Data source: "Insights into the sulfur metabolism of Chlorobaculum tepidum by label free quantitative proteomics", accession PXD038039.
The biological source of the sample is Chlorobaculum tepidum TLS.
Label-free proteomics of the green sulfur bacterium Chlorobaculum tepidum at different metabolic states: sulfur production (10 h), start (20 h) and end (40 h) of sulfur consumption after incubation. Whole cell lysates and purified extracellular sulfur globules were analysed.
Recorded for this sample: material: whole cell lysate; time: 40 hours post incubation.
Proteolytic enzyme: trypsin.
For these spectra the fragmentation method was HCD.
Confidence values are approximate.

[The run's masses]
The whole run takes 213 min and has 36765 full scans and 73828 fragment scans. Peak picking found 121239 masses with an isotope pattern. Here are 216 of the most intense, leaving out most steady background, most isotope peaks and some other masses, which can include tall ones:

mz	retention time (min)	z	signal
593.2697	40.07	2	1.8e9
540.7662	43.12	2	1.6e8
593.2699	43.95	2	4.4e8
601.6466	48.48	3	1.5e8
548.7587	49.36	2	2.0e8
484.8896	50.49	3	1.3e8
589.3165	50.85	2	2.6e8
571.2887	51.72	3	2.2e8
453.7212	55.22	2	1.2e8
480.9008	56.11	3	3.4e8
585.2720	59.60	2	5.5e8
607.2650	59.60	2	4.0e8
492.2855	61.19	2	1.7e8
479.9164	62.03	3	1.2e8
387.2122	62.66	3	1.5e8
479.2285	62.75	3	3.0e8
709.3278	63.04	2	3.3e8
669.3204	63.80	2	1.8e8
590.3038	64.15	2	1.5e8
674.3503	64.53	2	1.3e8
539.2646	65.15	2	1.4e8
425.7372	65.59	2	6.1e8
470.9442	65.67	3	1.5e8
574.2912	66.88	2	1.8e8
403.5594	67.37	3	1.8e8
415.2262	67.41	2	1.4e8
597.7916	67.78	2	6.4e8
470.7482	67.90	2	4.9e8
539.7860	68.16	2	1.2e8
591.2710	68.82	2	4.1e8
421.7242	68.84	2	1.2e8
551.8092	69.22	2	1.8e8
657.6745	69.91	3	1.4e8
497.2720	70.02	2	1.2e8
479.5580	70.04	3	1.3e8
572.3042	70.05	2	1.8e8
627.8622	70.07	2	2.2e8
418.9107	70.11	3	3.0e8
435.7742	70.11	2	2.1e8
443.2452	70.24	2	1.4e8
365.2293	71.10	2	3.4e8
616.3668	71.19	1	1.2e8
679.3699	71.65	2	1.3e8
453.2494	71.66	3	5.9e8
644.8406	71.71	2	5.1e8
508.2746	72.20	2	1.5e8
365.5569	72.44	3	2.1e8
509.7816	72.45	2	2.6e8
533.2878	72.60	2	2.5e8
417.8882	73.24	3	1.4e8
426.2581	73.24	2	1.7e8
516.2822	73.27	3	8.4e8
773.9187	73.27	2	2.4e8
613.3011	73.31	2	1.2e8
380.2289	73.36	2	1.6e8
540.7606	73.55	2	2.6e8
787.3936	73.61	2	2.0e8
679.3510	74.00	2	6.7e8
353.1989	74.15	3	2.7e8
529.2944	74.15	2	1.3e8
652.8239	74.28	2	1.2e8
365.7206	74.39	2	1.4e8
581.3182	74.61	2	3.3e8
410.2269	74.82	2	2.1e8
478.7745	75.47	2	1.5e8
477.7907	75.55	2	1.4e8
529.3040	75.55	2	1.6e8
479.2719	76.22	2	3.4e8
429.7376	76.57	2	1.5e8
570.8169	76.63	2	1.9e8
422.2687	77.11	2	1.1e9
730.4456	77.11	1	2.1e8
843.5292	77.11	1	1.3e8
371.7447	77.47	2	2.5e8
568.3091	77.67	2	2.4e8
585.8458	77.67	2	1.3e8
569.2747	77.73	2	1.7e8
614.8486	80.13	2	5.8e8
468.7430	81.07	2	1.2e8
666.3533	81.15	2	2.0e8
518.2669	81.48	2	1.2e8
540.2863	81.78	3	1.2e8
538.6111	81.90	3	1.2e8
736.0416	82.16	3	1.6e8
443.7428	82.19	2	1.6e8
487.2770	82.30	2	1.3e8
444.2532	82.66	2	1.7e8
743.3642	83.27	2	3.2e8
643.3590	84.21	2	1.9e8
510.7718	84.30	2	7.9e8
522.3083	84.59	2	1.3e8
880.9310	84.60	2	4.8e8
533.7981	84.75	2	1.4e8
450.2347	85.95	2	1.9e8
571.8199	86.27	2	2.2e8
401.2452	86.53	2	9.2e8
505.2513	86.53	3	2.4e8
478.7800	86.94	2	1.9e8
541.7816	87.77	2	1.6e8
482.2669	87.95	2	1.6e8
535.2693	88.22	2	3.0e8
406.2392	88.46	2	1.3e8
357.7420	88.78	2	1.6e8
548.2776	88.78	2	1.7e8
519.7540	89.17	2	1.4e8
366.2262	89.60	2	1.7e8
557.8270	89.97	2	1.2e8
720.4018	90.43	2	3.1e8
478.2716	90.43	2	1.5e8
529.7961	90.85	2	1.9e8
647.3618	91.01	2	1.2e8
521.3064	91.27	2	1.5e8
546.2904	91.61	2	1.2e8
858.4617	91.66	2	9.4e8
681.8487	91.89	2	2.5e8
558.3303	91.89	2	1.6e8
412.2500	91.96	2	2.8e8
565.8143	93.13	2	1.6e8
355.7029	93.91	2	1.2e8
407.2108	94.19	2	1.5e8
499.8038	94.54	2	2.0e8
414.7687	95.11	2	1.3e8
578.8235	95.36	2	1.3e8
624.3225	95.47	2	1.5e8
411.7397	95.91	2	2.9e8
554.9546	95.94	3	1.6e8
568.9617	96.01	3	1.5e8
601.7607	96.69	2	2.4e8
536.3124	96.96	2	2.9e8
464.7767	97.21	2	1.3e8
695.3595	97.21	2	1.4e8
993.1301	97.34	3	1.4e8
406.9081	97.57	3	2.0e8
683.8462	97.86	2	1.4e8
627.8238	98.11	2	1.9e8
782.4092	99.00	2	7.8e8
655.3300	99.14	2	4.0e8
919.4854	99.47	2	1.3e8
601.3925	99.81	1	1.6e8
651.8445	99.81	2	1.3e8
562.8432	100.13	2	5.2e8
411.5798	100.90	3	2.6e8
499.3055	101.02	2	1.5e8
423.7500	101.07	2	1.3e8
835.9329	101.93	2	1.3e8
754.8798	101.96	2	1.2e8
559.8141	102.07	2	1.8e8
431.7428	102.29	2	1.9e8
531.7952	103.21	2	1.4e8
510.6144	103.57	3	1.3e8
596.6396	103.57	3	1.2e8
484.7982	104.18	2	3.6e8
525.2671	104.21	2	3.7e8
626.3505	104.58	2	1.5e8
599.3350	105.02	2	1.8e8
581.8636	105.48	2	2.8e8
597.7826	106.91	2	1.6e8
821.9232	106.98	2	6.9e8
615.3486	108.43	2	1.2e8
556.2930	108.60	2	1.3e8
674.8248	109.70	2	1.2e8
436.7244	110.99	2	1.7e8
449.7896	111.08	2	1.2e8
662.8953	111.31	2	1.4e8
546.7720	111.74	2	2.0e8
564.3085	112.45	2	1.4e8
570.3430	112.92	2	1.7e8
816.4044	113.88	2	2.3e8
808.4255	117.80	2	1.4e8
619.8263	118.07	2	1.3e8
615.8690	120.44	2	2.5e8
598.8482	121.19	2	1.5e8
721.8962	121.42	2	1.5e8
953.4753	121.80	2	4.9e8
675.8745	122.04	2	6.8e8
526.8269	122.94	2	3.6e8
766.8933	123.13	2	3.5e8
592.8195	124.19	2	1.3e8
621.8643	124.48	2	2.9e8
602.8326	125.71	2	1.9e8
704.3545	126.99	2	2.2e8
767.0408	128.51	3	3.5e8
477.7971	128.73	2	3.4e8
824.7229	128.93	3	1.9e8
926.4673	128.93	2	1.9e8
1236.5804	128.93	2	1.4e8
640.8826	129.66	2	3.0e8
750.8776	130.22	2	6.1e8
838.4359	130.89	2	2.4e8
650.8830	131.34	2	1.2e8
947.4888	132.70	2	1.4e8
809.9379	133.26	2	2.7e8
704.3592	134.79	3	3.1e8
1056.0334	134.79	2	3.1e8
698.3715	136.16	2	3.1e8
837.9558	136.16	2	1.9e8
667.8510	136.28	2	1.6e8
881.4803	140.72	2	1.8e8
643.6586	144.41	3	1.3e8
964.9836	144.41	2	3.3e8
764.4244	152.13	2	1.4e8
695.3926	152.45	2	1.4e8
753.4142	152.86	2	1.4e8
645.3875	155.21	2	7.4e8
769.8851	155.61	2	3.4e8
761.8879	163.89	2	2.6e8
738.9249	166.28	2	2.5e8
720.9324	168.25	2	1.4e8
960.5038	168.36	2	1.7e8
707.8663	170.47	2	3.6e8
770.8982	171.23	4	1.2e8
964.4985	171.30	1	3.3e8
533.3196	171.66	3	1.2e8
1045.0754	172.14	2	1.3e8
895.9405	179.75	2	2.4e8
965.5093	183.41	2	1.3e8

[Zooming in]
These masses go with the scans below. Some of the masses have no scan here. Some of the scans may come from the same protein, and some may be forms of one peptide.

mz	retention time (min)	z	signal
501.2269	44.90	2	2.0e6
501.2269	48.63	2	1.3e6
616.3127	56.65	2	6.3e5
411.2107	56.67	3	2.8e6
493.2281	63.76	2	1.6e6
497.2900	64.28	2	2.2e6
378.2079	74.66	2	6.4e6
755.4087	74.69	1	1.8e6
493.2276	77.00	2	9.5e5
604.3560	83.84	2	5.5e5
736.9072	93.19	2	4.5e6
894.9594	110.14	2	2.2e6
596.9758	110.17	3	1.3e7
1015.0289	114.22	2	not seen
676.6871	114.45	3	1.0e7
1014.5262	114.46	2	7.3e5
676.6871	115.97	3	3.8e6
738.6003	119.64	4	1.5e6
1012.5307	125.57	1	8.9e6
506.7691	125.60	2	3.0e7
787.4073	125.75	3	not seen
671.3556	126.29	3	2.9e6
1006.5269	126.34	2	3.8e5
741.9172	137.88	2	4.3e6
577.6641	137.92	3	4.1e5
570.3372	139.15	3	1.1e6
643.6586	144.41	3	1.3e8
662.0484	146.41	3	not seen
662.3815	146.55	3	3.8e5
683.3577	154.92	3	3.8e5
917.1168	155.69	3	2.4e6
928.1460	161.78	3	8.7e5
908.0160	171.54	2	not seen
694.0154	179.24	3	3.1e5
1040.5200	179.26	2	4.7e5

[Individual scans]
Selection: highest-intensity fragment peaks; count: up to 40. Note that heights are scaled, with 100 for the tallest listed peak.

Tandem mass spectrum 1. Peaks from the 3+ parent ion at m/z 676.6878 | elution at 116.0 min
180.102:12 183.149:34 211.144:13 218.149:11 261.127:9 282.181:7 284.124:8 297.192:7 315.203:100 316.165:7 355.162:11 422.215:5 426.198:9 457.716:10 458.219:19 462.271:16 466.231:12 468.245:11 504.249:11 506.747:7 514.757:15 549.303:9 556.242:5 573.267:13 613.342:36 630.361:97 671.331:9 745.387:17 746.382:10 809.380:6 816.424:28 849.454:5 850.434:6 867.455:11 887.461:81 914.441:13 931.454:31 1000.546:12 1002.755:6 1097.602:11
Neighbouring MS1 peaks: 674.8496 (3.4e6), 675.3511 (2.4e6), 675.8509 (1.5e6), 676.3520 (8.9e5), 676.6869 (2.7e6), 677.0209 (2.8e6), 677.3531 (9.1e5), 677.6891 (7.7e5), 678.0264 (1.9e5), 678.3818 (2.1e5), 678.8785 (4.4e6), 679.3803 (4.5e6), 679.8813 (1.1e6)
Annotation:
int PL-CO	183.149
int PL	211.144
y2	218.149
b2	261.127
int PLA	282.181
int ADP	284.124
y3-H2O	297.192
y3	315.203
int PAF	316.165
int AADP	355.162
b8-NH3^2	457.716
y4	462.271
b8^2	466.231
int PLAAD	468.245
b4	504.249
b9^2	514.757
y11^2	549.303
y6	630.361
y7	745.387
b6	746.382
y8	816.424
b8-CH4SO	867.455
y9	887.461
b8	931.454
y10	1000.546
y11	1097.602
Matches:
  IM[Oxidation]KDIEANPLAADPAFPAK | 0.99

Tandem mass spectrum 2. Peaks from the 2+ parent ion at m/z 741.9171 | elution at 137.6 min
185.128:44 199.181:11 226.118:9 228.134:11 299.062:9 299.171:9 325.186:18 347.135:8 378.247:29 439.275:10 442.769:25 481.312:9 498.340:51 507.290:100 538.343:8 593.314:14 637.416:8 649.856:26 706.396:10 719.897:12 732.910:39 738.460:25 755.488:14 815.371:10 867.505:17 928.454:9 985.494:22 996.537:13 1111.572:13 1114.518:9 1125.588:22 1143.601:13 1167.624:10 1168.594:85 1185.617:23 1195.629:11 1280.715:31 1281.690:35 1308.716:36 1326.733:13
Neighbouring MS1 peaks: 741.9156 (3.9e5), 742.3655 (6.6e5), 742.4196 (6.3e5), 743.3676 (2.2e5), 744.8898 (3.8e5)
Annotation:
b2	185.128
y6^2	378.247
y7^2	442.769
y4-NH3	481.312
y4	498.340
y8^2	507.290
y10^2	593.314
y5-NH3	637.416
y11^2	649.856
y12^2	706.396
precursor-H2O^2	732.910
y6-NH3	738.460
y6	755.488
y7-NH3	867.505
b9	985.494
y8-NH3	996.537
y9-NH3	1111.572
y10-NH3	1168.594
y10	1185.617
b11	1195.629
a12	1280.715
b12	1308.716
Matches:
  ALIGDEETRPLIR | 0.99

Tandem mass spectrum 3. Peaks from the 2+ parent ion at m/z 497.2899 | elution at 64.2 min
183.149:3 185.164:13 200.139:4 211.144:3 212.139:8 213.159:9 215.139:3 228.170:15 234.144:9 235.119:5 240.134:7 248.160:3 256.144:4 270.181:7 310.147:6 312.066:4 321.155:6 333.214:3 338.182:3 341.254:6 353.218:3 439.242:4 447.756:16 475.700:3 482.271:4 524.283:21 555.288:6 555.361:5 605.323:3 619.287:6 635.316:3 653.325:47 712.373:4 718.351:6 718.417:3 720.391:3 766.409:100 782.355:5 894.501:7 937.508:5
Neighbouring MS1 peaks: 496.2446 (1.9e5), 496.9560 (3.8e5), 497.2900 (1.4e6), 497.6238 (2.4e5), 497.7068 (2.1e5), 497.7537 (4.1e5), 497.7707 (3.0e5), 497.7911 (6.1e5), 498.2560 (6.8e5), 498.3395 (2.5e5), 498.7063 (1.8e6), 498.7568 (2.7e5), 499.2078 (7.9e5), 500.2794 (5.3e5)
Annotation:
b2-NH3	211.144
b2	228.170
y2-NH3	321.155
y2	338.182
b3	341.254
y7-NH3^2	439.242
y7^2	447.756
y4	524.283
y5-H2O	635.316
y5	653.325
y6	766.409
y7	894.501
Matches:
  VKIESVYR | 0.99

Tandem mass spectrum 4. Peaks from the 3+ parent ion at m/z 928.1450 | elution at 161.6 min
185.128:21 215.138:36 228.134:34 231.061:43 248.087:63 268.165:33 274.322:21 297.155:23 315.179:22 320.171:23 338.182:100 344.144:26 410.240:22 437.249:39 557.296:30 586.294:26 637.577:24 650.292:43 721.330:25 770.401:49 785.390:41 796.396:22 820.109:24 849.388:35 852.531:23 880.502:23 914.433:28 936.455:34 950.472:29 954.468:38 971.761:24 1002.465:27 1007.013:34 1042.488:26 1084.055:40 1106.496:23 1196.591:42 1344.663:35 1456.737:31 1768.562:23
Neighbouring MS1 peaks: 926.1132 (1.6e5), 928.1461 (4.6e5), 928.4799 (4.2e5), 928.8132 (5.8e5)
Annotation:
int IA	185.128
int LN	228.134
y2-NH3	231.061
y2	248.087
int LPG	268.165
b3-H2O	320.171
b3	338.182
y3-NH3	344.144
int PGIAA	410.240
b4	437.249
y8	770.401
b9	796.396
b11-H2O	936.455
b19^2	950.472
b11	954.468
b20^2	1007.013
b22^2	1084.055
b13	1196.591
b15	1456.737
Matches:
  VTHVSTGGGASLEFLEGKELPGIAALND | 0.90

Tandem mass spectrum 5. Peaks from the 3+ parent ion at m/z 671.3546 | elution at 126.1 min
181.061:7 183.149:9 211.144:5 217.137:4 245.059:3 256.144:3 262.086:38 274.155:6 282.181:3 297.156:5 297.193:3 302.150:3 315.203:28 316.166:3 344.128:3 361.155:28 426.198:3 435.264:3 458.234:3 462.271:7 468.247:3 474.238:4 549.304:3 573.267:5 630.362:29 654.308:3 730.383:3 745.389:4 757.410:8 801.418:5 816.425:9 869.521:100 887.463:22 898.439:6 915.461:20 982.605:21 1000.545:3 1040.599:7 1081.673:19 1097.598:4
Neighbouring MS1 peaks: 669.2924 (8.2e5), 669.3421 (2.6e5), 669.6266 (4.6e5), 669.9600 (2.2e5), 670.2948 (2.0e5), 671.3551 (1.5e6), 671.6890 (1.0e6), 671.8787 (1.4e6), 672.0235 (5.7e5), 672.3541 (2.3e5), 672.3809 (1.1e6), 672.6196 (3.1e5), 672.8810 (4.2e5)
Relative to scan 1, the neutral mass is about 16.00 Da lighter. Shared peaks include scan 1's y4, y6, y7, y8, y9, y10, y11 and y11^2. Shifted by that mass, divided by the ion's charge: that scan's b6 to 730.383, b8 to 915.461, b8^2 to 458.234.
Annotation:
a2	217.137
int PLA	282.181
y3-H2O	297.193
y3	315.203
int PAF	316.166
b8^2	458.234
y4	462.271
int PLAAD	468.247
y11^2	549.304
y6	630.362
b6	730.383
y7	745.389
b7	801.418
y8	816.425
y9	887.463
b8-NH3	898.439
b8	915.461
y10	1000.545
y11	1097.598
Matches:
  IMKDIEANPLAADPAFPAK | 0.99
Likely co-fragmented peptide: NM[Oxidation]VLPQALATLR (2+), giving b2 262.086, b3 361.155, b4 474.238, y8 869.521, y9 982.605, y10 1081.673

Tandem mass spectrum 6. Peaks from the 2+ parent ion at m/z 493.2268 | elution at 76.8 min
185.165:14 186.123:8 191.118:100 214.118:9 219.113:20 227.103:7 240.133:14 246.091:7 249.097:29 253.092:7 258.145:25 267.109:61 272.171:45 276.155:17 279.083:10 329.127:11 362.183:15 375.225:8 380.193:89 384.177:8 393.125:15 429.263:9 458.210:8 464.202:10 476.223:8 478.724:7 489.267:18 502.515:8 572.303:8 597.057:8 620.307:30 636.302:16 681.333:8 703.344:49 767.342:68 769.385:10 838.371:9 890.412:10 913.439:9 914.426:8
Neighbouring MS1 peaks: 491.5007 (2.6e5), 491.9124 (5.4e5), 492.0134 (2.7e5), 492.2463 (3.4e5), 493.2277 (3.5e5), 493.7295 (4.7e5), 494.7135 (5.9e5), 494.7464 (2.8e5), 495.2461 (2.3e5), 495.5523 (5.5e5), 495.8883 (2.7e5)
Annotation:
a2	191.118
b2	219.113
y2-H2O	258.145
y2	276.155
y3	375.225
y6^2	384.177
int MM[Oxidation]N	393.125
y4	489.267
y5-CH4SO	572.303
y5	636.302
y6-CH4SO	703.344
y6	767.342
Matches:
  AFMM[Oxidation]NVEK | 0.70
  AFM[Oxidation]MNVEK | 0.30
Positional isomers that this scan does not fully resolve.

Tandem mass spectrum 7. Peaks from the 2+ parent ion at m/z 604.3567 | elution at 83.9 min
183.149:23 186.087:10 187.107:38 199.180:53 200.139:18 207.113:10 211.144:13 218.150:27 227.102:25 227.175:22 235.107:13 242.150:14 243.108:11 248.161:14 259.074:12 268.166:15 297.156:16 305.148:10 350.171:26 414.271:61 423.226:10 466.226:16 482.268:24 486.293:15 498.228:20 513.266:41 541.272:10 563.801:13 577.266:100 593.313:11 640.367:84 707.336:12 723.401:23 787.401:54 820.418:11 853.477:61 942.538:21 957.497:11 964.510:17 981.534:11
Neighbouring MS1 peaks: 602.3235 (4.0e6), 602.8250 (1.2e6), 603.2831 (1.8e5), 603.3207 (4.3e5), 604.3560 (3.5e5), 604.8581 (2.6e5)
Annotation:
a2	199.180
y2-H2O	200.139
y2	218.150
b2	227.175
int QGG	243.108
int PVA	268.166
y4	414.271
int VPEP	423.226
y10-H2O^2	482.268
y6	640.367
y9	853.477
y10-NH3	964.510
y10	981.534
Matches:
  ILQGGVPEPVAK | 0.90

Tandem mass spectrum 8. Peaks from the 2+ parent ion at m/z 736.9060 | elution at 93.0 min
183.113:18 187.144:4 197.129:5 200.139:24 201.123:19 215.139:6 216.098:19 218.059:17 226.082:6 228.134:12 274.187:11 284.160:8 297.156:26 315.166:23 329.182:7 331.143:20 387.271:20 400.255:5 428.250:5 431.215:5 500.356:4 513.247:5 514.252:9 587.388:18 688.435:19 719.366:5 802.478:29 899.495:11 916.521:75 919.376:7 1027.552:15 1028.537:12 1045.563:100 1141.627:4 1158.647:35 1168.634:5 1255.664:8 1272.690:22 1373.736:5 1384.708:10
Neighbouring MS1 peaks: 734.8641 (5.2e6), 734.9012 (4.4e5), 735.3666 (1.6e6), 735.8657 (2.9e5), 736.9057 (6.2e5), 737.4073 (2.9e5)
Annotation:
b2-H2O	183.113
int NL-CO	200.139
b2	201.123
int TN	216.098
int NL	228.134
y2	274.187
b3-H2O	297.156
b3	315.166
int TNL	329.182
y3	387.271
a4	400.255
b4	428.250
y4	500.356
y5	587.388
y6	688.435
y7	802.478
y8-NH3	899.495
y8	916.521
y9-H2O	1027.552
y9-NH3	1028.537
y9	1045.563
y10-NH3	1141.627
y10	1158.647
y11-NH3	1255.664
y11	1272.690
y12	1373.736
Matches:
  VTNLENNTSIIVR | 0.99

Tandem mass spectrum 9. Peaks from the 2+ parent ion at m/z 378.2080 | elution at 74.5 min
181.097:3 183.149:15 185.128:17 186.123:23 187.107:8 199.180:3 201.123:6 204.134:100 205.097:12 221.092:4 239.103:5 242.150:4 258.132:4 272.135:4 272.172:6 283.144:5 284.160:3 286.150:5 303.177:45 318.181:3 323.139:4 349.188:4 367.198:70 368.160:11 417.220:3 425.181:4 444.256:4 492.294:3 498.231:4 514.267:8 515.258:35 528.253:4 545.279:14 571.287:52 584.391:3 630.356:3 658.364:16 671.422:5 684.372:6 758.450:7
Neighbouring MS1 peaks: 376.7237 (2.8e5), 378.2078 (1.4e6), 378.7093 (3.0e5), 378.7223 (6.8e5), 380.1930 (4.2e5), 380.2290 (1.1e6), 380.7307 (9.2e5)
Annotation:
b2	185.128
y2-H2O	186.123
y2-NH3	187.107
y2	204.134
int GF	205.097
int YG	221.092
b3	242.150
y5^2	286.150
int LGF	318.181
y3-H2O	349.188
y3	367.198
int GFY	368.160
int GFYG	425.181
y4	514.267
y5	571.287
y6	684.372
Matches:
  ALGFYGK | 0.99

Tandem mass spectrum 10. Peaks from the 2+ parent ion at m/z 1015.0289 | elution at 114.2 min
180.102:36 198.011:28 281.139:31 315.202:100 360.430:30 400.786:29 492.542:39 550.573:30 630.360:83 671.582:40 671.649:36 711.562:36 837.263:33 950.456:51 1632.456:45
Annotation:
y3	315.202
y6	630.360
Matches:
  IM[Oxidation]KDIEANPLAADPAFPAK isolated at M+1 | 0.60

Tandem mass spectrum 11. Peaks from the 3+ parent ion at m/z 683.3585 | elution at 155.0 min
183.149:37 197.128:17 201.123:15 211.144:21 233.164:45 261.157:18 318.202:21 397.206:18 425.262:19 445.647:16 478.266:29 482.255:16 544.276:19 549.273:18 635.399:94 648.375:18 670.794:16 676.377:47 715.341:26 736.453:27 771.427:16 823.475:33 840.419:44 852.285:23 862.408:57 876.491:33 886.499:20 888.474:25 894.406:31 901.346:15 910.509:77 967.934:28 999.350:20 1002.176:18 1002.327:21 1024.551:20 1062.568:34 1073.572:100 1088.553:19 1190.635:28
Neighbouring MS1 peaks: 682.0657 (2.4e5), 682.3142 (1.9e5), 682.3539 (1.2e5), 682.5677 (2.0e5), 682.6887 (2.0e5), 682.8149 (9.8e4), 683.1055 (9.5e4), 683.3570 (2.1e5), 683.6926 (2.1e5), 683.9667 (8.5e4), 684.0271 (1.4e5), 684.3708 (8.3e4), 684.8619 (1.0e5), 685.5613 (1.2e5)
Annotation:
y5^2	318.202
int PLAD	397.206
y3	425.262
b5	544.276
y5	635.399
b7	715.341
y6	736.453
y7	823.475
b8	862.408
y8	910.509
y9	1073.572
Matches:
  FPLADGNFIYSSTPLIHR | 0.98

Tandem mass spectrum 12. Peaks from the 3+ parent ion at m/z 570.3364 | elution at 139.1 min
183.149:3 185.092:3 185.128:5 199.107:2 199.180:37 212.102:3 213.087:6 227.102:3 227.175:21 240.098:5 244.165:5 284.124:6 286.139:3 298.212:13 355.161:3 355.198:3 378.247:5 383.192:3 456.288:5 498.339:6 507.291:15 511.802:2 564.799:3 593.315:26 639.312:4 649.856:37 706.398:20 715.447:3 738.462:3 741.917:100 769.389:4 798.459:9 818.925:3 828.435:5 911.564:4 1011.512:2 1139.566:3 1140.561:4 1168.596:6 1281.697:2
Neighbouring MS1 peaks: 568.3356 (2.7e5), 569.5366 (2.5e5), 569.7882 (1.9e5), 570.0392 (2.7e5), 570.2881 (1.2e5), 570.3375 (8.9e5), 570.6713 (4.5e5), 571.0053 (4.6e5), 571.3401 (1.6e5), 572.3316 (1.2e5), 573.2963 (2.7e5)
Relative to scan 2, this peptide measures about 226.17 Da heavier. Recurring here: that scan's y4, y6^2, y8^2, y10^2, y11^2 and y12^2.
Annotation:
int IA	185.128
a2	199.180
b2	227.175
int IGD	286.139
b3	298.212
y6^2	378.247
y4	498.339
y8^2	507.291
y9^2	564.799
y10^2	593.315
y11^2	649.856
y12^2	706.398
y6-NH3	738.462
y13^2	741.917
y14^2	798.459
y10-NH3	1168.596
Matches:
  LIALIGDEETRPLIR | 0.99

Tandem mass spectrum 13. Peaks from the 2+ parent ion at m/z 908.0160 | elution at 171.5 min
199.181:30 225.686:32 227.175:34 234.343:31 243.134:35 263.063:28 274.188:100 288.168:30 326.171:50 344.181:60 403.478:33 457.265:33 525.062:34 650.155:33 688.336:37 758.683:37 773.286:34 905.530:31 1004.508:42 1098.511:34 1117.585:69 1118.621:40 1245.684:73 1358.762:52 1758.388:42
Annotation:
int IL-CO	199.181
int IL	227.175
b2	243.134
y2	274.188
b3-H2O	326.171
b3	344.181
b4	457.265
y8	1004.508
y9	1117.585
y10	1245.684
y11	1358.762
Matches:
  ELTILKLEEPIFDVR | 0.99

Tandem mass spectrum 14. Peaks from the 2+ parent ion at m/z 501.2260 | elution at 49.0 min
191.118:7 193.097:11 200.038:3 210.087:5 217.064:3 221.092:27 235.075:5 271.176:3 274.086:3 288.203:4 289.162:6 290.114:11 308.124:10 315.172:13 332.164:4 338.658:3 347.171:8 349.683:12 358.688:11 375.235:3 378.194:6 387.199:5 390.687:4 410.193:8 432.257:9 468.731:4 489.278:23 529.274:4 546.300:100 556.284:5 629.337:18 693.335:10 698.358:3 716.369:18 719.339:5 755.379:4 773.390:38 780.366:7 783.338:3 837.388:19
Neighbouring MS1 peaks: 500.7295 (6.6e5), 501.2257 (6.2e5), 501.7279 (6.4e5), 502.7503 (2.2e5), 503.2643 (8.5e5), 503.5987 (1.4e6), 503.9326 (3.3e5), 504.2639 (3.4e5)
Annotation:
a2	191.118
y6-CH4SO	719.339
y6	783.338
Matches:
  AFM[Oxidation]M[Oxidation]NVEK | 0.60

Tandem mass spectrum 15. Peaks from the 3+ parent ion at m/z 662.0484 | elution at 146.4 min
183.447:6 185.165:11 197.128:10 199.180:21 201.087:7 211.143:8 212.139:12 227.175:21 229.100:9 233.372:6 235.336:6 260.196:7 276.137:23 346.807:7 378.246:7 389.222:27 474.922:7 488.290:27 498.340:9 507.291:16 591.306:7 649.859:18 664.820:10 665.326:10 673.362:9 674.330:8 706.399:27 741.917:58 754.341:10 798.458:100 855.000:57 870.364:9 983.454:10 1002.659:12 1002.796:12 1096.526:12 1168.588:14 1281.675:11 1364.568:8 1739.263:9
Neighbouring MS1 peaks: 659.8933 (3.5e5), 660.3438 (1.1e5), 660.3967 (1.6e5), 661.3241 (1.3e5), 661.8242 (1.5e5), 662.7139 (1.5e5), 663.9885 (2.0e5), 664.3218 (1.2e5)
Against scan 12, this peptide measures about 275.14 Da heavier. Recurring here: scan 12's y4, y6^2, y8^2, y11^2, y12^2, y13^2 and y14^2.
Annotation:
int LI-CO	199.180
int PL	211.143
b2-CH4SO	212.139
int LI	227.175
b2	276.137
y6^2	378.246
b3	389.222
y4	498.340
y8^2	507.291
y11^2	649.859
y12^2	706.399
y13^2	741.917
y14^2	798.458
y15^2	855.000
y10-NH3	1168.588
y11-NH3	1281.675
Matches:
  M[Oxidation]KLIALIGDEETRPLIR | 0.99

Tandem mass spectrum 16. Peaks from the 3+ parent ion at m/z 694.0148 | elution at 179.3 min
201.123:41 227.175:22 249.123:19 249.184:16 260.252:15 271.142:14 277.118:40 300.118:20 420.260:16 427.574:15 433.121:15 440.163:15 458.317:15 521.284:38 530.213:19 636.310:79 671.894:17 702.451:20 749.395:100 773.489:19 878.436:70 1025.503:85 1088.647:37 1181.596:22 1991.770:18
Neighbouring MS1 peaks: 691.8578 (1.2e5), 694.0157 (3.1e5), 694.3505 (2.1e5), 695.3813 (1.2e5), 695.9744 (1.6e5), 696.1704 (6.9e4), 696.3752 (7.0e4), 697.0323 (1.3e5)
Annotation:
b2	201.123
int FE-CO	249.123
int FE	277.118
y4	521.284
y5	636.310
y6	749.395
y7	878.436
y8	1025.503
y10	1181.596
Matches:
  TVLWNGPMGVFEIDQFAR | 0.90

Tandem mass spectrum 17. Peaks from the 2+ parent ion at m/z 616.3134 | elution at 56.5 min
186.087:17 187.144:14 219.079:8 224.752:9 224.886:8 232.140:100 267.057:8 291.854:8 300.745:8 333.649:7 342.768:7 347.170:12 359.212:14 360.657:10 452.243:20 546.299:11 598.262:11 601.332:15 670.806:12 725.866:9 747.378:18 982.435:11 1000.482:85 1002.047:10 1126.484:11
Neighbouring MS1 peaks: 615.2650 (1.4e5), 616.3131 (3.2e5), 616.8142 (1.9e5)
Annotation:
y2	232.140
y3	347.170
y8^2	452.243
y7	747.378
b9	1000.482
Matches:
  VNDRGPFVDGR | 0.90

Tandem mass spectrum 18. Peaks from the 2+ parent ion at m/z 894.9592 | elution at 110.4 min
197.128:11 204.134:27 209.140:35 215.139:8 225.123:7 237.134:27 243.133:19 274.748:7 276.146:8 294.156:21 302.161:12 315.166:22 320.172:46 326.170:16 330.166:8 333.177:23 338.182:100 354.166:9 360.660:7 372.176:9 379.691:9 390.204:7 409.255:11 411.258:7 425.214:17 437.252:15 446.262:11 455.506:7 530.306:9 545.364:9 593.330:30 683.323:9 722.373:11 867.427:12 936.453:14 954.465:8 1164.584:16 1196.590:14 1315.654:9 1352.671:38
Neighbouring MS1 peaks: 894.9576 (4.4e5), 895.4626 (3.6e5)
Compared with scan 4, this peptide measures about 993.51 Da lighter. Recurring here: that scan's b3, b4, b11 and b13.
Annotation:
y2	204.134
int HV-CO	209.140
int LE-CO	215.139
int LE-H2O	225.123
int HV	237.134
int LE	243.133
y3-H2O	315.166
b3-H2O	320.172
int SLE	330.166
y3	333.177
b3	338.182
int LEF	390.204
a4	409.255
b10-H2O^2	425.214
b4	437.252
y4	446.262
y5	593.330
y6	722.373
b10	867.427
b11-H2O	936.453
b11	954.465
y12	1164.584
b13	1196.590
y14	1352.671
Matches:
  VTHVSTGGGASLEFLEGK | 0.99

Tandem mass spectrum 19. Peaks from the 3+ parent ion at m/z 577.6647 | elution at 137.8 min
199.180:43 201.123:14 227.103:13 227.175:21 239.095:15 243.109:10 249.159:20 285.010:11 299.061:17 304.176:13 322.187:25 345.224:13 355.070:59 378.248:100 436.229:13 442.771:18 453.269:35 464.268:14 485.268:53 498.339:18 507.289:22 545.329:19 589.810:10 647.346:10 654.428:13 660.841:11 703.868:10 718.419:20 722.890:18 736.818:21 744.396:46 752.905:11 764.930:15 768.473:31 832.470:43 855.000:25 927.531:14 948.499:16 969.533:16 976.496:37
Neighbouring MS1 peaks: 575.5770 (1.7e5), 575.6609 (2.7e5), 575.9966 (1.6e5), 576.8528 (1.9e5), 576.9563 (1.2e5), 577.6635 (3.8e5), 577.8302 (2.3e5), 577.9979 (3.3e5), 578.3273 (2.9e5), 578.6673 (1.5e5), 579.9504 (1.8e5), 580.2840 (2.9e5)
Relative to scan 12, the neutral mass is about 21.98 Da heavier. Shared peaks include scan 12's b2, y4, y6^2 and y8^2. Moved by the same mass, divided by the ion's charge: scan 12's y11^2 to 660.841, y13^2 to 752.905.
Annotation:
a2	199.180
b2	227.175
y6^2	378.248
y7^2	442.771
y4	498.339
y8^2	507.289
y11^2	660.841
b7	718.419
y13-NH3^2	744.396
y13^2	752.905
a9	948.499
b9	976.496
Matches:
  LIALIGDEETRPLIR plus a sodium ion in place of a proton (+21.982 Da), site not determined | 0.90

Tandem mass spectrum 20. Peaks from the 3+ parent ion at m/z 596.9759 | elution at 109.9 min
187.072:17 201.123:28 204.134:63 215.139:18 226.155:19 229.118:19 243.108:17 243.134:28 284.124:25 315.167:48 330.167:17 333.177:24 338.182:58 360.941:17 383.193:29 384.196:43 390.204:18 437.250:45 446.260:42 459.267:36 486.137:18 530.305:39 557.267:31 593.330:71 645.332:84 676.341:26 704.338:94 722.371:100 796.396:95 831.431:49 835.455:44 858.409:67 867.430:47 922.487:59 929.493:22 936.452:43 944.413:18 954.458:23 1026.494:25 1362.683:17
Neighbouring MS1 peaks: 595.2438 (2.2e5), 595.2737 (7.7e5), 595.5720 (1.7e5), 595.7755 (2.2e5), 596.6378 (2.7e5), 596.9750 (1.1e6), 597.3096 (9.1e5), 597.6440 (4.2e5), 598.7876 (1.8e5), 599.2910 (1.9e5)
The same neutral mass as scan 18, at another charge. Recurring here: scan 18's b4, b10, b11, y2, y3, y4, y5 and y6.
Annotation:
int EG	187.072
b2	201.123
y2	204.134
int LE-CO	215.139
int GGGA	243.108
int LE	243.134
y3-H2O	315.167
int SLE	330.167
y3	333.177
b3	338.182
int LEF	390.204
b4	437.250
y4	446.260
y5	593.330
y6	722.371
b9	796.396
y7	835.455
b10	867.430
y8	922.487
b11-H2O	936.452
b11	954.458
Matches:
  VTHVSTGGGASLEFLEGK | 0.99

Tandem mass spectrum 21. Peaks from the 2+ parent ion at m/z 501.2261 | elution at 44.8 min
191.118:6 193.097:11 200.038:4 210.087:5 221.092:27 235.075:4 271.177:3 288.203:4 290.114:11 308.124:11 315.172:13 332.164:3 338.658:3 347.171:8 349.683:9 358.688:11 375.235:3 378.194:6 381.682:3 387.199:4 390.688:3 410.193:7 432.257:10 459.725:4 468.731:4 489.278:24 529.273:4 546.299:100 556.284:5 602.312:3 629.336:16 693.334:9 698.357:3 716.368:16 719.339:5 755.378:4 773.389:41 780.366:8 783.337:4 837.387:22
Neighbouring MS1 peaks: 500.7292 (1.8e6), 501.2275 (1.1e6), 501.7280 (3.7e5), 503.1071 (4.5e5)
Annotation:
a2	191.118
y6-CH4SO	719.339
y6	783.337
Matches:
  AFM[Oxidation]M[Oxidation]NVEK | 0.60

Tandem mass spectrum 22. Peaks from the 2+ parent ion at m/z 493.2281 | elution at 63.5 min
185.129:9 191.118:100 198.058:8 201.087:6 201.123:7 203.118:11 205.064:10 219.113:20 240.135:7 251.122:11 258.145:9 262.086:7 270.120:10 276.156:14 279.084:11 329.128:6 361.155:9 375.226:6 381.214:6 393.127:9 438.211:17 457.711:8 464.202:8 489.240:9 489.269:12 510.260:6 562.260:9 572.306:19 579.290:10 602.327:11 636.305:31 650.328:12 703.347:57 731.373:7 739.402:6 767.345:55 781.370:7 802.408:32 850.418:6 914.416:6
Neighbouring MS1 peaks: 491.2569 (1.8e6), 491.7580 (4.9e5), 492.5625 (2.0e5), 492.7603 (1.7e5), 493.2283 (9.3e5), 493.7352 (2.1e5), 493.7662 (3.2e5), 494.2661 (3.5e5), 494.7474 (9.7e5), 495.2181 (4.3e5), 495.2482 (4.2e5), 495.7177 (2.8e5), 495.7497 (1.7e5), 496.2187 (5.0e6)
Annotation:
a2	191.118
b2	219.113
y2-H2O	258.145
int M[Oxidation]N	262.086
y2	276.156
int MM[Oxidation]	279.084
int M[Oxidation]NV	361.155
y3	375.226
int MM[Oxidation]N	393.127
y7^2	457.711
y4	489.269
y5-CH4SO	572.306
y5	636.305
y6-CH4SO	703.347
y6	767.345
y7-CH4SO	850.418
y7	914.416
Matches:
  AFMM[Oxidation]NVEK | 0.98

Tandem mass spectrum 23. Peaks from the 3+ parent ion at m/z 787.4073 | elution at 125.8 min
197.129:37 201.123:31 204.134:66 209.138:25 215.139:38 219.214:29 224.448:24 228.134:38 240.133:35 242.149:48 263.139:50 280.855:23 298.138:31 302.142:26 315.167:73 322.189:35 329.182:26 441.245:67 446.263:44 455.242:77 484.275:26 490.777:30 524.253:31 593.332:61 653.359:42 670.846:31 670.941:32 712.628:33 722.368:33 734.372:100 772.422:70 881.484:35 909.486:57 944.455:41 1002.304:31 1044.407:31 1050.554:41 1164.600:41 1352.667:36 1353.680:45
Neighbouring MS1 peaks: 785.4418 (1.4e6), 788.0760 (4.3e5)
Relative to scan 20, the neutral mass is about 571.29 Da heavier. Recurring here: scan 20's y2, y4, y5 and y6. Moved by the same mass: that scan's b2 to 772.422 (b8 here), b3 to 909.486 (b9 here).
Annotation:
int LS	201.123
y2	204.134
b3	242.149
y3-H2O	315.167
b4	329.182
y4	446.263
b9^2	455.242
y5	593.332
b7-H2O	653.359
y6	722.368
b8	772.422
a9	881.484
b9	909.486
y10	1050.554
y12	1164.600
y14	1352.667
y14 13C	1353.680
Matches:
  AGLSDKVTHVSTGGGASLEFLEGK | 0.90

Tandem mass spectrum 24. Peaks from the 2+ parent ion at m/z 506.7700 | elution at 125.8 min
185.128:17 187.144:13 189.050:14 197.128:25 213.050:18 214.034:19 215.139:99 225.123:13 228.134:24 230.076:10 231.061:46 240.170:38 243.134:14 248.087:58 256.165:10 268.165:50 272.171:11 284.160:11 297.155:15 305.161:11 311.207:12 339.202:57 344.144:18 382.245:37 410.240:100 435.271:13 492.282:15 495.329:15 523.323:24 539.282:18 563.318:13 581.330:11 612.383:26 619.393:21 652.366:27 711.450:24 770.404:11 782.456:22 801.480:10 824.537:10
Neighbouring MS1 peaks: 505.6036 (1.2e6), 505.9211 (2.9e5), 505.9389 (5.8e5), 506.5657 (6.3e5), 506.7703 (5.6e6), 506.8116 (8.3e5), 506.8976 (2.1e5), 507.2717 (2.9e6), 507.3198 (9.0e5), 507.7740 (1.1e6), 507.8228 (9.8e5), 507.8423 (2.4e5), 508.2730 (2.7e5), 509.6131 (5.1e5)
Annotation:
a2	215.139
b2-H2O	225.123
y2-H2O	230.076
y2-NH3	231.061
b2	243.134
y2	248.087
int IAA	256.165
int LPG	268.165
int PGIA	339.202
y3-NH3	344.144
int PGIAA	410.240
b5-H2O	492.282
int PGIAAL	523.323
b6-H2O	563.318
b6	581.330
b7	652.366
y8	770.404
Matches:
  ELPGIAALND | 0.90

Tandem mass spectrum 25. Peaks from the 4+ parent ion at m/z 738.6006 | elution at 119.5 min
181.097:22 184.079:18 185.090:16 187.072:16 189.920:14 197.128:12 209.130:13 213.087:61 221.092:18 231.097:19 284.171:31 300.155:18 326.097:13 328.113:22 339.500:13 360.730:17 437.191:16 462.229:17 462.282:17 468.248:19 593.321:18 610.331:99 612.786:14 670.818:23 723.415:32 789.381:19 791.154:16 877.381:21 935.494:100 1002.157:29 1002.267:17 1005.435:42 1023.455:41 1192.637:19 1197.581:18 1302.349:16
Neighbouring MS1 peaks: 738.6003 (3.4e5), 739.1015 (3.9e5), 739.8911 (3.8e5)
Annotation:
int PS	185.090
int GE	187.072
b2-H2O	213.087
int YG	221.092
b2	231.097
y2	284.171
int GEI	300.155
int DPD	328.113
int QHNG	437.191
y9^2	468.248
y6	610.331
y7	723.415
b8-H2O	877.381
y9	935.494
b9-H2O	1005.435
b9	1023.455
y11	1197.581
Matches:
  ETLDQHNGQPTAYGEIFDPDLPSAAHK | 0.90

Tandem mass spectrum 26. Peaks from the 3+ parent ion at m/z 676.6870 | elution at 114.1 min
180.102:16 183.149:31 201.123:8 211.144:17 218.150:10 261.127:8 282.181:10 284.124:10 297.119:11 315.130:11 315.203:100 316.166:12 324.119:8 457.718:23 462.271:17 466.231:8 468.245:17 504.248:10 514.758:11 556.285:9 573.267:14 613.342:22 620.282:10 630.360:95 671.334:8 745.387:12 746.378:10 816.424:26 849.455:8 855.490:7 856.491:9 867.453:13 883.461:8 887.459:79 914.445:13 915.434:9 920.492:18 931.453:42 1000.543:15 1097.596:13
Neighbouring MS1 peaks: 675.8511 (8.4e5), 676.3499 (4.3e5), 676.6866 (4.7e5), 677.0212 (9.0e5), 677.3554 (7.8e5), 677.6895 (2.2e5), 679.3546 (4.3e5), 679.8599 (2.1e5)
The same precursor as scan 1, but 2 min earlier. Shared peaks include that scan's y3, y4, y6, y7, y8, y9, y10 and y11.
Annotation:
int PL-CO	183.149
y2-NH3	201.123
int PL	211.144
y2	218.150
b2	261.127
int PLA	282.181
int ADP	284.124
int EAN-H2O	297.119
int EAN	315.130
y3	315.203
int PAF	316.166
b8-NH3^2	457.718
y4	462.271
b8^2	466.231
int PLAAD	468.245
b4	504.248
b9^2	514.758
y6	630.360
y7	745.387
b6	746.378
y8	816.424
b8-CH4SO	867.453
y9	887.459
b8	931.453
y10	1000.543
y11	1097.596
Matches:
  IM[Oxidation]KDIEANPLAADPAFPAK | 0.99

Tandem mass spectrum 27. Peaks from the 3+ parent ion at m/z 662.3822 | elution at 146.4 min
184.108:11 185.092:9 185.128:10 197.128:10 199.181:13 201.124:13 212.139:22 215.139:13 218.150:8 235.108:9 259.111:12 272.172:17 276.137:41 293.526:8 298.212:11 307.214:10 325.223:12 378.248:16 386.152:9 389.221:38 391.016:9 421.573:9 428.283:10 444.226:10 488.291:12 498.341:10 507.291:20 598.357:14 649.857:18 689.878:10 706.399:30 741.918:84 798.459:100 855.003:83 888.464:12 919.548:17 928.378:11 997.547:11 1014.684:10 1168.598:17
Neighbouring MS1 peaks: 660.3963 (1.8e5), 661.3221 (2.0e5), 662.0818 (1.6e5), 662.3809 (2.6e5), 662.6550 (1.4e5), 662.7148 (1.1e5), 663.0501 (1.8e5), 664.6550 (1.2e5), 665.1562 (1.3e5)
Annotation:
int IA	185.128
b2-CH4SO	212.139
b2-NH3	259.111
b2	276.137
int LIA	298.212
b3-CH4SO	325.223
y6^2	378.248
b3	389.221
y4	498.341
y8^2	507.291
y11^2	649.857
y12^2	706.399
y13^2	741.918
y14^2	798.459
y15^2	855.003
y10-NH3	1168.598
Matches:
  M[Oxidation]KLIALIGDEETRPLIR isolated at M+1 | 0.99

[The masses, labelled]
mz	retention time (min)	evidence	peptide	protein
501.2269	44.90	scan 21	AFM[Oxidation]M[Oxidation]NVEK (uncertain)	Uncharacterized protein (Q8KAV5), if the peptide is right
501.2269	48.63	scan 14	AFM[Oxidation]M[Oxidation]NVEK (uncertain)	Uncharacterized protein (Q8KAV5), if the peptide is right
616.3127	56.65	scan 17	VNDRGPFVDGR	rlpA-2
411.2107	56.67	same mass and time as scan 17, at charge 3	VNDRGPFVDGR	rlpA-2
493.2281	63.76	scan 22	AFMM[Oxidation]NVEK	Uncharacterized protein (Q8KAV5)
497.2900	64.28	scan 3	VKIESVYR	rlpA-2
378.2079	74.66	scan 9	ALGFYGK	rlpA-2
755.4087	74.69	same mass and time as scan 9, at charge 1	ALGFYGK	rlpA-2
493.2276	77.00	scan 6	AFMM[Oxidation]NVEK (site uncertain)	Uncharacterized protein (Q8KAV5)
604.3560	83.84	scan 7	ILQGGVPEPVAK	Glycosyl transferase (Q8KFV4)
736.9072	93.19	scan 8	VTNLENNTSIIVR	rlpA-2
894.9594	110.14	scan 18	VTHVSTGGGASLEFLEGK	pgk
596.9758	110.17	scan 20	VTHVSTGGGASLEFLEGK	pgk
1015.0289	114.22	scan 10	IM[Oxidation]KDIEANPLAADPAFPAK isolated at M+1 (uncertain)	Uncharacterized protein (Q8KAV5), if the peptide is right
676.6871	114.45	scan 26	IM[Oxidation]KDIEANPLAADPAFPAK	Uncharacterized protein (Q8KAV5)
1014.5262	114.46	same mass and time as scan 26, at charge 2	IM[Oxidation]KDIEANPLAADPAFPAK	Uncharacterized protein (Q8KAV5)
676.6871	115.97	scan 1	IM[Oxidation]KDIEANPLAADPAFPAK	Uncharacterized protein (Q8KAV5)
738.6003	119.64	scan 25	ETLDQHNGQPTAYGEIFDPDLPSAAHK	rlpA-2
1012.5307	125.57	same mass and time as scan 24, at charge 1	ELPGIAALND	pgk
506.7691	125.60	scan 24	ELPGIAALND	pgk
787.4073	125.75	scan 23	AGLSDKVTHVSTGGGASLEFLEGK	pgk
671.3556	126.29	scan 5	IMKDIEANPLAADPAFPAK	Uncharacterized protein (Q8KAV5)
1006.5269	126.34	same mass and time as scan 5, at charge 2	IMKDIEANPLAADPAFPAK	Uncharacterized protein (Q8KAV5)
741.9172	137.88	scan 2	ALIGDEETRPLIR	Uncharacterized protein (Q8KAV5)
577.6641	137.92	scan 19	LIALIGDEETRPLIR and a sodium ion in place of a proton (+21.982 Da), position not fixed by the fragments	Uncharacterized protein (Q8KAV5)
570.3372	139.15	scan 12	LIALIGDEETRPLIR	Uncharacterized protein (Q8KAV5)
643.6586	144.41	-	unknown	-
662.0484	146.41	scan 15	M[Oxidation]KLIALIGDEETRPLIR	Uncharacterized protein (Q8KAV5)
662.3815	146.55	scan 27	M[Oxidation]KLIALIGDEETRPLIR isolated at M+1	Uncharacterized protein (Q8KAV5)
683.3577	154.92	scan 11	FPLADGNFIYSSTPLIHR	Glycosyl transferase (Q8KFV4)
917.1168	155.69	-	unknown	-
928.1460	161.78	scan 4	VTHVSTGGGASLEFLEGKELPGIAALND	pgk
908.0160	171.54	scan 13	ELTILKLEEPIFDVR	Anti-anti-sigma factor, putative (Q8KDS3)
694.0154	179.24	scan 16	TVLWNGPMGVFEIDQFAR	pgk
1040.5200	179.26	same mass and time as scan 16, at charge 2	TVLWNGPMGVFEIDQFAR	pgk

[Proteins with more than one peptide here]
- Scans 1, 2, 5, 6, 12, 15, 19, 22, 26 and 27: 5 peptides of Uncharacterized protein (CT2046, Q8KAV5). These scans cover residues 1-17 and 74-100 of its 102 residues. Scans 10, 14 and 21 may belong here too.
- Scans 3, 8, 9, 17 and 25: 5 peptides of Probable endolytic peptidoglycan transglycosylase RlpA (rlpA-2, Q8KA94). These scans cover residues 81-107, 117-140, 151-157 and 162-169 of its 169 residues.
- Scans 4, 16, 18, 20, 23 and 24: 5 peptides of Phosphoglycerate kinase (pgk, Q8KAE1). These scans cover residues 314-331 and 364-397 of its 397 residues.
- Scans 7 and 11: 2 peptides of Glycosyl transferase (CT0216, Q8KFV4). These scans cover residues 142-159 and 227-238 of its 316 residues.